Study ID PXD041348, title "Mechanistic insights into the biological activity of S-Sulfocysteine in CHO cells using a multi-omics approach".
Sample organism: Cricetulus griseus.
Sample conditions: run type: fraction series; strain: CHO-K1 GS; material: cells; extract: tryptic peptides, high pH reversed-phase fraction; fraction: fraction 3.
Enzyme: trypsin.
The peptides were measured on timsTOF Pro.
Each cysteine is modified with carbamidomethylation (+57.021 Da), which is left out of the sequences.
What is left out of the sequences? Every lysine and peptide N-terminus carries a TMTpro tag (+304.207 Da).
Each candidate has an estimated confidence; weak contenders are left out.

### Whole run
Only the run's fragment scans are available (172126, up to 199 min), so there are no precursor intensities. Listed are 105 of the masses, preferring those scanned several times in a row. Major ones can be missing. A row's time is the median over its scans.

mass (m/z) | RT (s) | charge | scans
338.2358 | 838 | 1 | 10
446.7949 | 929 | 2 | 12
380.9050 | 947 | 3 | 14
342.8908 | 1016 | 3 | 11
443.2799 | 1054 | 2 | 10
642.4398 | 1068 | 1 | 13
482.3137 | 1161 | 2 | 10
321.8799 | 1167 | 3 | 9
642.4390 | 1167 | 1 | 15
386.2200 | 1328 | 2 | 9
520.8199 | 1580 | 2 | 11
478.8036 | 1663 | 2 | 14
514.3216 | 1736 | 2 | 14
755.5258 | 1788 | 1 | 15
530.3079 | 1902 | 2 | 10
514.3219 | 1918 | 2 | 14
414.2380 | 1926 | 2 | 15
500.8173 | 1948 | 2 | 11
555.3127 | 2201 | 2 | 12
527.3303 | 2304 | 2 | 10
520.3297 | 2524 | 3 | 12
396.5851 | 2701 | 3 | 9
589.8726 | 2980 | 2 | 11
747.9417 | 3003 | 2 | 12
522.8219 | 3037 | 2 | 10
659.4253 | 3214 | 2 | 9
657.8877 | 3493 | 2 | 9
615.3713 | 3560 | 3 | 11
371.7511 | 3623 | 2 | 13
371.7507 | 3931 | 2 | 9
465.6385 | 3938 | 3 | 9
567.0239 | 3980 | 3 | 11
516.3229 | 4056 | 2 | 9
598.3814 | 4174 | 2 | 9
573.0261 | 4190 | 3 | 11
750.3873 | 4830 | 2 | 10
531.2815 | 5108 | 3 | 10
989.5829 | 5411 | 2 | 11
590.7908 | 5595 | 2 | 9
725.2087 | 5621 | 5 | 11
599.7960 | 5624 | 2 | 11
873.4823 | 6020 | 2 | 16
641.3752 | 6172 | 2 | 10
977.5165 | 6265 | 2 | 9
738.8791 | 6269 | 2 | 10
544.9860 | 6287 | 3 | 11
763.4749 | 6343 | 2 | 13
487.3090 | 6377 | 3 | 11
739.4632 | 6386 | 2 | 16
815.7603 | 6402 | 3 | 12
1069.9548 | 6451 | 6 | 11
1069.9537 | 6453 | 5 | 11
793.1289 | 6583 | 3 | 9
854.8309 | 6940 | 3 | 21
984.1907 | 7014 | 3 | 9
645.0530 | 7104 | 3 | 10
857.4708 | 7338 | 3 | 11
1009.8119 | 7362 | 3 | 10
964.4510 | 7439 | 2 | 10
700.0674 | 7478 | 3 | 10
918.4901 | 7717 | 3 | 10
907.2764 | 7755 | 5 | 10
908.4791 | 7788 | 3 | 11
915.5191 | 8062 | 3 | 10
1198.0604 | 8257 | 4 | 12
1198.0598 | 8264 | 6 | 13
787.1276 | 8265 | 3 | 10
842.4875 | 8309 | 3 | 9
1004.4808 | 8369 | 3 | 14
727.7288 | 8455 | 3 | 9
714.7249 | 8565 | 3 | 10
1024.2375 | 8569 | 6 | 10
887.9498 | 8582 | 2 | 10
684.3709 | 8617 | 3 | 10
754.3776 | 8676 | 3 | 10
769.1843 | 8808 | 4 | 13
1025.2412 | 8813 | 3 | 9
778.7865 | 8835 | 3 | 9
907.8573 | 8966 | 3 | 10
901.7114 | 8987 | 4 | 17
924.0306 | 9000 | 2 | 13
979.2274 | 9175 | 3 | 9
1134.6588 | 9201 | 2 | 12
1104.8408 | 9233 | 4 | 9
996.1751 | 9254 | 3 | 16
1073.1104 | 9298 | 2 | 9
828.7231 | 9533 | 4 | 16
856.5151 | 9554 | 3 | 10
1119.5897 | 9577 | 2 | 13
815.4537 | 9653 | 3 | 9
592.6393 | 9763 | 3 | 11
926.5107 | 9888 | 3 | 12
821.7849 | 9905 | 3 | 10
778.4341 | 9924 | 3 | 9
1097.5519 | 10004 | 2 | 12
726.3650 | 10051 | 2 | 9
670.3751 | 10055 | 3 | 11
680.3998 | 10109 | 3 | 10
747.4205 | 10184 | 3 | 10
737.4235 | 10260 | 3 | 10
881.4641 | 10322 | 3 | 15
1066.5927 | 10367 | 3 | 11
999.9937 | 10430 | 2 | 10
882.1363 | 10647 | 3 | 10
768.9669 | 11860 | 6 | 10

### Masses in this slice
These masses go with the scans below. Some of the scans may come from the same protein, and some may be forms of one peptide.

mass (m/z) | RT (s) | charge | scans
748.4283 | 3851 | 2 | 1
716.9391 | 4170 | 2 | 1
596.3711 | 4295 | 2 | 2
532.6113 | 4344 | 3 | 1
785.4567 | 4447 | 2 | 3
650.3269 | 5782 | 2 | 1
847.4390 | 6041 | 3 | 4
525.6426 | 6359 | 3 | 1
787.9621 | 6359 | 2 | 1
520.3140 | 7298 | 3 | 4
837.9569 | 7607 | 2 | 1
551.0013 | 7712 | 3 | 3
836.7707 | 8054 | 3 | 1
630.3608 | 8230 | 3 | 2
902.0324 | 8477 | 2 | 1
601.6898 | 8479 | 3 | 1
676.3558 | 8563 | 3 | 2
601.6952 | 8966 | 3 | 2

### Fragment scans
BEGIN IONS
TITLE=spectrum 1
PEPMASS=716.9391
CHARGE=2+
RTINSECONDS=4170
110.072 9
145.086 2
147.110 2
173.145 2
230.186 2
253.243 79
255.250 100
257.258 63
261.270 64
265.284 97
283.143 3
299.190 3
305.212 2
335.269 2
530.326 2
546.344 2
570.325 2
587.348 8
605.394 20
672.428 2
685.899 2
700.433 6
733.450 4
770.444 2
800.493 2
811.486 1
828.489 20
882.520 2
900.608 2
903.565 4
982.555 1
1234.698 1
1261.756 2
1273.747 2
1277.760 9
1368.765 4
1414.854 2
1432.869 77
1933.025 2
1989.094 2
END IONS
Hits:
* PQGLQPGK, moderate
What each peak is: 605.394 = y3+, 733.450 = y4+, 903.565 = y6+, 530.326 = b2+, 587.348 = b3+, 700.433 = b4+, 828.489 = b5+, 982.555 = b7+, 570.325 = b3-NH3+, 800.493 = a5+, 1432.869 = p+, 305.212 = intact tag

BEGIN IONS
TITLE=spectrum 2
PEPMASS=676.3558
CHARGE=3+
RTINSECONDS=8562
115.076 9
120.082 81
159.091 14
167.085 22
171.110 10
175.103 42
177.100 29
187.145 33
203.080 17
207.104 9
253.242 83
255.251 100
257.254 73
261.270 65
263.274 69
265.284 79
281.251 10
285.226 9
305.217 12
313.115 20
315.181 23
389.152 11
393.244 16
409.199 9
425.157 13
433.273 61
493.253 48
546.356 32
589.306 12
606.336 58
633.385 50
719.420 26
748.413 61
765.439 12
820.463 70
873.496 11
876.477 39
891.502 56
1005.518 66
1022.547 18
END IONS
Hits:
* QLSDQEMATILGFNR, very high
What each peak is: 493.253 = y4+, 606.336 = y5+, 719.420 = y6+, 820.463 = y7+, 891.502 = y8+, 1022.547 = y9+, 433.273 = b1+, 546.356 = b2+, 633.385 = b3+, 748.413 = b4+, 876.477 = b5+, 1005.518 = b6+, 589.306 = y5-NH3+, 873.496 = y8-H2O+, 389.152 = QEM internal, 120.082 = immonium F, 305.217 = intact tag

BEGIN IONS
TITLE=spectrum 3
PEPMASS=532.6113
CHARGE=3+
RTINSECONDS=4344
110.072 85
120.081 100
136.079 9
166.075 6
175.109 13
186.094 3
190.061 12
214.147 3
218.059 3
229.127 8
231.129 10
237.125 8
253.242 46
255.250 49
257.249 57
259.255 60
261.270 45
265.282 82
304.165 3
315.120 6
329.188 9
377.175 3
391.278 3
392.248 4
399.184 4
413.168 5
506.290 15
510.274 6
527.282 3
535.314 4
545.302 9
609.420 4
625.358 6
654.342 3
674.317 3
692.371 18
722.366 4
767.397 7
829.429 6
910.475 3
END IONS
Hits:
* SNFNHFQIER, moderate
What each peak is: 304.165 = y2+, 545.302 = y4+, 692.371 = y5+, 829.429 = y6+, 392.248 = b1+, 506.290 = b2+, 767.397 = b4+, 625.358 = a3+, 110.072 = immonium H, 120.081 = immonium F

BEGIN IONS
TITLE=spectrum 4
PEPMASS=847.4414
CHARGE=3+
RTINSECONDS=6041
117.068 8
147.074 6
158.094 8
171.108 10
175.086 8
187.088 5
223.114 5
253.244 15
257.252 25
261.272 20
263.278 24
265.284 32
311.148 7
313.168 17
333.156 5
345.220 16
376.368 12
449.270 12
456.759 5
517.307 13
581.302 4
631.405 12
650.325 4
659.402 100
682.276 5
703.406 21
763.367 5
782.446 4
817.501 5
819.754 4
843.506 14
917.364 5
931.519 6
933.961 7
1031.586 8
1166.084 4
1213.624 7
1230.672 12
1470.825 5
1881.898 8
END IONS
Hits:
* SGPLPSSSGSSSSSSQLSVATLGR, high
What each peak is: 345.220 = y3+, 517.307 = y5+, 703.406 = y7+, 1031.586 = y10+, 1881.898 = y20+, 449.270 = b2+, 659.402 = b4+, 843.506 = b6+, 158.094 = y1-NH3+, 631.405 = a4+

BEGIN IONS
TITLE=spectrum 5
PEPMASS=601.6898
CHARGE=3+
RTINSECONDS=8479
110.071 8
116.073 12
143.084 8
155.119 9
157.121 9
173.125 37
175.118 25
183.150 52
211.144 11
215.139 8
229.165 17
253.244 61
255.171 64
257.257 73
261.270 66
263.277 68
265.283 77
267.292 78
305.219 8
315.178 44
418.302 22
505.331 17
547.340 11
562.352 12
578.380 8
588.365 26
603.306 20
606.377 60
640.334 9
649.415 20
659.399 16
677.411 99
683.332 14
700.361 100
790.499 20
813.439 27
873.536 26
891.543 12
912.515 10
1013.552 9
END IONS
Hits:
* LSTAITVLPLEEGR, very high
What each peak is: 175.118 = y1+, 603.306 = y5+, 700.361 = y6+, 813.439 = y7+, 912.515 = y8+, 1013.552 = y9+, 418.302 = b1+, 505.331 = b2+, 606.377 = b3+, 677.411 = b4+, 790.499 = b5+, 891.543 = b6+, 683.332 = y6-NH3+, 588.365 = b3-H2O+, 659.399 = b4-H2O+, 873.536 = b6-H2O+, 578.380 = a3+, 649.415 = a4+, 183.150 = LP-CO internal, 211.144 = LP internal, 215.139 = IT internal

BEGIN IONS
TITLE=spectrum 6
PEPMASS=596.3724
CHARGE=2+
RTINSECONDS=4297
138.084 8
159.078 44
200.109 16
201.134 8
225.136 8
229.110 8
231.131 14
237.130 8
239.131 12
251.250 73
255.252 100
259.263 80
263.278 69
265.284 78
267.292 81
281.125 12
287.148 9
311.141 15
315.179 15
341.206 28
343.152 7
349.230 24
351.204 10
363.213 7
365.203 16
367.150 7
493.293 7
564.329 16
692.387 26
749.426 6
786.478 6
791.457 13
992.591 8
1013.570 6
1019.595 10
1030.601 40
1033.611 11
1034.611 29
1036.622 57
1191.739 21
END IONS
Hits:
* TSAQVLIR, high
What each peak is: 786.478 = y7+, 493.293 = b2+, 564.329 = b3+, 692.387 = b4+, 791.457 = b5+, 1191.739 = p+

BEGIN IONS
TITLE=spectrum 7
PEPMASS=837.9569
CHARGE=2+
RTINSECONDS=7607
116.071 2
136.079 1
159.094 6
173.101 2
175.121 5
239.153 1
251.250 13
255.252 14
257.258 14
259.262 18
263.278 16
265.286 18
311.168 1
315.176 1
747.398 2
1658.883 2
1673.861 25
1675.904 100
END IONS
Hits: no reliable match

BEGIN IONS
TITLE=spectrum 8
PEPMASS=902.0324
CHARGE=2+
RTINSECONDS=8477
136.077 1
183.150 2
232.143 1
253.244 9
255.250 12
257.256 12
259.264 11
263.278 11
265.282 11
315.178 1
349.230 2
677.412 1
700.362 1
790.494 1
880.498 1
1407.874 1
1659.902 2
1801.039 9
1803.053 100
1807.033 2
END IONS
The same neutral mass as scan 5, in a different charge state and at about the same time. Recurring here: scan 5's b4+, b5+ and y6+.
Hits:
* LSTAITVLPLEEGR, high
What each peak is: 232.143 = y2+, 700.362 = y6+, 677.412 = b4+, 790.494 = b5+, 1803.053 = p+

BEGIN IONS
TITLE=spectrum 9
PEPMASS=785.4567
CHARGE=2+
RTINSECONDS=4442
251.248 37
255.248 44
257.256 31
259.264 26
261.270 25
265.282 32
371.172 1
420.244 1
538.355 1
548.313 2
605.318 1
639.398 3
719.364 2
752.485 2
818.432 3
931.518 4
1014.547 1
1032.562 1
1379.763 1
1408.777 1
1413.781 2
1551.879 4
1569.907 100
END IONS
Hits:
* DQGNVLTSK, high
What each peak is: 538.355 = y2+, 639.398 = y3+, 752.485 = y4+, 420.244 = b1+, 605.318 = b3+, 719.364 = b4+, 818.432 = b5+, 931.518 = b6+, 1032.562 = b7+, 1014.547 = b7-H2O+, 1569.907 = p+

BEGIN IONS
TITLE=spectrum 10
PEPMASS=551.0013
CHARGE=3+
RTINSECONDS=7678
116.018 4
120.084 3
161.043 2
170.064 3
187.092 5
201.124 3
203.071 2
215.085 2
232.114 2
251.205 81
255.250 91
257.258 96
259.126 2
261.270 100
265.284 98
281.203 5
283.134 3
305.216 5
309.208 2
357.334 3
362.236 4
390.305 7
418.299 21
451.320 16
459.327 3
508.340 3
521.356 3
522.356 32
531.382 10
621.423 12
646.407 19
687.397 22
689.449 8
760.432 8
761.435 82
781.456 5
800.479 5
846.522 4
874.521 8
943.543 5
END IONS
Hits:
* GPLDLIETGK, high
What each peak is: 451.320 = y1+, 508.340 = y2+, 362.236 = b1+, 687.397 = b4+, 800.479 = b5+, 305.216 = intact tag

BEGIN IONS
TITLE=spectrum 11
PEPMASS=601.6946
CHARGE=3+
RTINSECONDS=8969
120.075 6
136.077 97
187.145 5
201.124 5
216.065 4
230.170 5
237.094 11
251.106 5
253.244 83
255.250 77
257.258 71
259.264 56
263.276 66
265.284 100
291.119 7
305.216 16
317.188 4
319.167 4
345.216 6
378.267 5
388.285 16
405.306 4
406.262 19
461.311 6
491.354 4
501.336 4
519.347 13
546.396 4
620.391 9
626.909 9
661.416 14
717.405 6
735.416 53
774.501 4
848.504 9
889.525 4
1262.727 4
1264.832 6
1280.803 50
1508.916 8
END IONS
Hits:
* TLTDLKLDYL, very high
What each peak is: 406.262 = b1+, 519.347 = b2+, 620.391 = b3+, 735.416 = b4+, 848.504 = b5+, 1280.803 = b6+, 1508.916 = b8+, 501.336 = b2-H2O+, 717.405 = b4-H2O+, 378.267 = a1+, 491.354 = a2+, 661.416 = DLK internal, 774.501 = DLKL internal, 136.077 = immonium Y, 305.216 = intact tag

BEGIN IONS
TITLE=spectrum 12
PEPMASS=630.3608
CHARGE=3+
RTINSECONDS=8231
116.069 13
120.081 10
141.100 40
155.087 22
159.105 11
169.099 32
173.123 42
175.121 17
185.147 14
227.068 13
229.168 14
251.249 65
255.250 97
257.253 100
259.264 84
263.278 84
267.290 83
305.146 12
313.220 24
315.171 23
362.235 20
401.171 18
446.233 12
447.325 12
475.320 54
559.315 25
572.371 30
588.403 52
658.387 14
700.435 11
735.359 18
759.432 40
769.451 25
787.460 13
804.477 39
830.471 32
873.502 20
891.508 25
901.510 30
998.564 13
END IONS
Hits:
* GLLTDSPAATVLAEAR, very high
What each peak is: 175.121 = y1+, 446.233 = y4+, 559.315 = y5+, 658.387 = y6+, 759.432 = y7+, 830.471 = y8+, 901.510 = y9+, 998.564 = y10+, 362.235 = b1+, 475.320 = b2+, 588.403 = b3+, 804.477 = b5+, 891.508 = b6+, 873.502 = b6-H2O+, 447.325 = a2+

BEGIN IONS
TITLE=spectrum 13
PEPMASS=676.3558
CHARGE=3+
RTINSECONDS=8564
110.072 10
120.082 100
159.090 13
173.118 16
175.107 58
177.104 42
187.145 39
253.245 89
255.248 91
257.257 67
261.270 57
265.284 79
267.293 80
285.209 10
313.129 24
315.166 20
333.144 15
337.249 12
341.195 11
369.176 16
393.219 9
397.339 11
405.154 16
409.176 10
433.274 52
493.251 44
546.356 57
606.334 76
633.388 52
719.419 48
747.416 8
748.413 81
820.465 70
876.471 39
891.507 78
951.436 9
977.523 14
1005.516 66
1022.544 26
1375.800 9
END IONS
Same precursor as scan 2 and at about the same time. The peaks in common include that scan's b5+, b6+, y4+, y5+, y6+, y7+, y8+ and y9+.
Hits:
* QLSDQEMATILGFNR, very high
What each peak is: 493.251 = y4+, 606.334 = y5+, 719.419 = y6+, 820.465 = y7+, 891.507 = y8+, 1022.544 = y9+, 433.274 = b1+, 546.356 = b2+, 633.388 = b3+, 748.413 = b4+, 876.471 = b5+, 1005.516 = b6+, 977.523 = a6+, 120.082 = immonium F

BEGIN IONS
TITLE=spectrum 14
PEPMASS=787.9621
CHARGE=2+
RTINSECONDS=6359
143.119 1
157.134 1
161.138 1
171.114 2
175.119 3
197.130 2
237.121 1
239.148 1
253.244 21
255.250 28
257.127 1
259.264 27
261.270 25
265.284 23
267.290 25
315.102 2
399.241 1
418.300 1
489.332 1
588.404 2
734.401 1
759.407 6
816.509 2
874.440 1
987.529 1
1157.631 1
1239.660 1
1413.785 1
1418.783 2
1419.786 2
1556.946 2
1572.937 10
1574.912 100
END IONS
Hits:
* LAVLDSQAGQIR, high
What each peak is: 175.119 = y1+, 759.407 = y7+, 874.440 = y8+, 987.529 = y9+, 1157.631 = y11+, 418.300 = b1+, 489.332 = b2+, 588.404 = b3+, 816.509 = b5+, 399.241 = y3-NH3+, 1574.912 = p+

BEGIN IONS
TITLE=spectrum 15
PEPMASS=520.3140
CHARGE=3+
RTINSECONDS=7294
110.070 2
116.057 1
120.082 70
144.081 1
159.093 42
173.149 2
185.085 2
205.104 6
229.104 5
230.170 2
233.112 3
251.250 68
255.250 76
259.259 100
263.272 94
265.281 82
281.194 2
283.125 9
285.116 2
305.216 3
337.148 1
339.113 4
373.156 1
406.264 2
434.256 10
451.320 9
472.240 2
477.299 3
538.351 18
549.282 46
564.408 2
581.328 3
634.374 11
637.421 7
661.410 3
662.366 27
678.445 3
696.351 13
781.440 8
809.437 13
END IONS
Hits:
* EDLFIVSK, very high
What each peak is: 451.320 = y1+, 538.351 = y2+, 637.421 = y3+, 434.256 = b1+, 549.282 = b2+, 662.366 = b3+, 809.437 = b4+, 406.264 = a1+, 634.374 = a3+, 781.440 = a4+, 120.082 = immonium F, 305.216 = intact tag

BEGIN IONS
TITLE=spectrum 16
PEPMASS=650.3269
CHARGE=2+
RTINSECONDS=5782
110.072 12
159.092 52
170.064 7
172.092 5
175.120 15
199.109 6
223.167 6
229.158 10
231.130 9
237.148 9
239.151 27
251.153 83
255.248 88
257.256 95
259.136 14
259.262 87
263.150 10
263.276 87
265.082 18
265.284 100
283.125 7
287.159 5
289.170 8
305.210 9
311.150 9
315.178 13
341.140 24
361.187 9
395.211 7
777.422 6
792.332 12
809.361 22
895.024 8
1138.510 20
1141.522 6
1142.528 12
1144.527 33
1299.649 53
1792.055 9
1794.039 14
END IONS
Hits:
* WPTCFER, low
What each peak is: 175.120 = y1+, 809.361 = y6+, 792.332 = y6-NH3+, 1299.649 = p+, 159.092 = immonium W

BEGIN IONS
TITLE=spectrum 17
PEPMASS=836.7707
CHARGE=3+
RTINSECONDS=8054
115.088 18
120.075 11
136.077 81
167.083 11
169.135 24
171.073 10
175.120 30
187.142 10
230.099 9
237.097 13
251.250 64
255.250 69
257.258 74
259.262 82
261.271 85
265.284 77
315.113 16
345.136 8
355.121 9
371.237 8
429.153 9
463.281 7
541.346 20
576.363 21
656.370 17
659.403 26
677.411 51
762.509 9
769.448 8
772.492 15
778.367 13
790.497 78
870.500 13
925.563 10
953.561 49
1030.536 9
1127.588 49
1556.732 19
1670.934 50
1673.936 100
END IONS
Hits:
* GTLTLYPCGNPCTIDGLPVR, very high
What each peak is: 175.120 = y1+, 371.237 = y3+, 541.346 = y5+, 656.370 = y6+, 769.448 = y7+, 870.500 = y8+, 1030.536 = y9+, 1127.588 = y10+, 778.367 = y14++, 463.281 = b2+, 576.363 = b3+, 677.411 = b4+, 790.497 = b5+, 953.561 = b6+, 659.403 = b4-H2O+, 772.492 = b5-H2O+, 925.563 = a6+, 315.113 = PCG internal, 429.153 = PCGN internal, 136.077 = immonium Y

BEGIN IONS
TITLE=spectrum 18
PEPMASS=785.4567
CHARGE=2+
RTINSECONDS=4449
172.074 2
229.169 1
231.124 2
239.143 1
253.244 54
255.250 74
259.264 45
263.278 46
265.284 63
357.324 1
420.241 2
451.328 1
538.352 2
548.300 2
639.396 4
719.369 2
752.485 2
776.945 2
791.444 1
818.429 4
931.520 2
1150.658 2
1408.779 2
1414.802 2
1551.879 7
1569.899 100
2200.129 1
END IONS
Same precursor as scan 9 and at about the same time. Recurring here: that scan's b1+, b4+, b5+, b6+, y2+, y3+ and y4+.
Hits:
* DQGNVLTSK, high
What each peak is: 451.328 = y1+, 538.352 = y2+, 639.396 = y3+, 752.485 = y4+, 1150.658 = y8+, 420.241 = b1+, 548.300 = b2+, 719.369 = b4+, 818.429 = b5+, 931.520 = b6+, 776.945 = p-NH3++, 1569.899 = p+

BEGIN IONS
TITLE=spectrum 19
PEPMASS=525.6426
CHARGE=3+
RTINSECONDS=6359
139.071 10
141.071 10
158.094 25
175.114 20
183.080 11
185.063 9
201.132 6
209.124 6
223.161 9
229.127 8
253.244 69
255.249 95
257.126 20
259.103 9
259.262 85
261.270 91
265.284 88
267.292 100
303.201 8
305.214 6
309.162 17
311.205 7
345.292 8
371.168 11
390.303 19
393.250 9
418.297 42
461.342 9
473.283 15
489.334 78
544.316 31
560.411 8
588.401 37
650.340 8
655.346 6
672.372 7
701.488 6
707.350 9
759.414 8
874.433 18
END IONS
Same neutral mass as scan 14, in a different charge state and at about the same time. The peaks in common include that scan's b1+, b2+, b3+, y7+ and y8+.
Hits:
* LAVLDSQAGQIR, very high
What each peak is: 473.283 = y4+, 544.316 = y5+, 672.372 = y6+, 759.414 = y7+, 874.433 = y8+, 418.297 = b1+, 489.334 = b2+, 588.401 = b3+, 701.488 = b4+, 158.094 = y1-NH3+, 655.346 = y6-NH3+, 390.303 = a1+, 461.342 = a2+, 560.411 = a3+, 257.126 = QAG internal, 305.214 = intact tag

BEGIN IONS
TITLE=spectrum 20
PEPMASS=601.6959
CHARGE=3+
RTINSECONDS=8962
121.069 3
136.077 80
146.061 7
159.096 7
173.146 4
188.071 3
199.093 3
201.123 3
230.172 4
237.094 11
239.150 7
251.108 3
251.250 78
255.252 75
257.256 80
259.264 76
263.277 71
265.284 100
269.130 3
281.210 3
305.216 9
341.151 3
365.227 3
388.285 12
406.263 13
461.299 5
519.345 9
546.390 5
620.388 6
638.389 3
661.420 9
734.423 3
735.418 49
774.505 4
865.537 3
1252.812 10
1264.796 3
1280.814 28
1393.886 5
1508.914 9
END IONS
The same precursor as scan 11 and at about the same time. The peaks in common include scan 11's b1+, b2+, b3+, b4+, b6+ and b8+.
Hits:
* TLTDLKLDYL, very high
What each peak is: 406.263 = b1+, 519.345 = b2+, 620.388 = b3+, 735.418 = b4+, 1280.814 = b6+, 1393.886 = b7+, 1508.914 = b8+, 1252.812 = a6+, 661.420 = DLK internal, 774.505 = DLKL internal, 136.077 = immonium Y, 305.216 = intact tag

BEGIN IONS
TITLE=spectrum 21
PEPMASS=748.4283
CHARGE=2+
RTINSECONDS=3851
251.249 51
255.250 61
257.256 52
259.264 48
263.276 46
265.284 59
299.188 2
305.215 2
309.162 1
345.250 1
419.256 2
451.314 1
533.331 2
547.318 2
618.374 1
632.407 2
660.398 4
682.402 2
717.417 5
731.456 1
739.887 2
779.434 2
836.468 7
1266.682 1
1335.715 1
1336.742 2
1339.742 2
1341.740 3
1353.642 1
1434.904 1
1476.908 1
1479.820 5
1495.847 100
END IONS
Hits:
* NQLGPACK, high
What each peak is: 451.314 = y1+, 779.434 = y4+, 836.468 = y5+, 419.256 = b1+, 547.318 = b2+, 660.398 = b3+, 717.417 = b4+, 632.407 = a3+, 1495.847 = p+, 305.215 = intact tag

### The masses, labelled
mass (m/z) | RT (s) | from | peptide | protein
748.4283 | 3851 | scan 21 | NQLGPACK | Phldb1
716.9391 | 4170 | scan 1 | PQGLQPGK (uncertain) | AKR1B8, if the peptide is right
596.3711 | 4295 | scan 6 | TSAQVLIR | AKR1B8
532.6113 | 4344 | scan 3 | SNFNHFQIER (uncertain) | AKR1B8, if the peptide is right
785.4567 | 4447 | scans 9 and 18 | DQGNVLTSK | AKR1B8
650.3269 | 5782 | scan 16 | WPTCFER (only a guess) | AKR1B8, if the peptide is right
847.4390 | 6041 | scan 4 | SGPLPSSSGSSSSSSQLSVATLGR | Phldb1
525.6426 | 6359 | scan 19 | LAVLDSQAGQIR | Phldb1
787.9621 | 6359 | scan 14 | LAVLDSQAGQIR | Phldb1
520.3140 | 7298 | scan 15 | EDLFIVSK | AKR1B8
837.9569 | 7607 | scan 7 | unknown | -
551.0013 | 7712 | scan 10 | GPLDLIETGK | Phldb1
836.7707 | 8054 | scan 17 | GTLTLYPCGNPCTIDGLPVR | Phldb1
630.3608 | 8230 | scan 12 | GLLTDSPAATVLAEAR | Phldb1
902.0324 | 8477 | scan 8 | LSTAITVLPLEEGR | Phldb1
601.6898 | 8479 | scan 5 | LSTAITVLPLEEGR | Phldb1
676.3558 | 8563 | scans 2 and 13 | QLSDQEMATILGFNR | AKR1B8
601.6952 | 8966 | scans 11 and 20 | TLTDLKLDYL | AKR1B8

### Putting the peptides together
- Scans 2, 6, 9, 11, 13, 15, 18 and 20: 5 peptides of Aldose reductase-related protein 2 (AKR1B8, O08782). These scans cover residues 71-78, 96-105, 127-135, 244-251 and 280-294 of its 316 residues. Scans 1, 3 and 16 may belong here too.
- Scans 4, 5, 8, 10, 12, 14, 17, 19 and 21: 7 peptides of Pleckstrin homology-like domain family B member 1 (Phldb1, A0A8C2N012). These scans cover residues 7-14, 22-31, 50-63, 92-111, 330-345, 852-863 and 1039-1062 of its 1449 residues.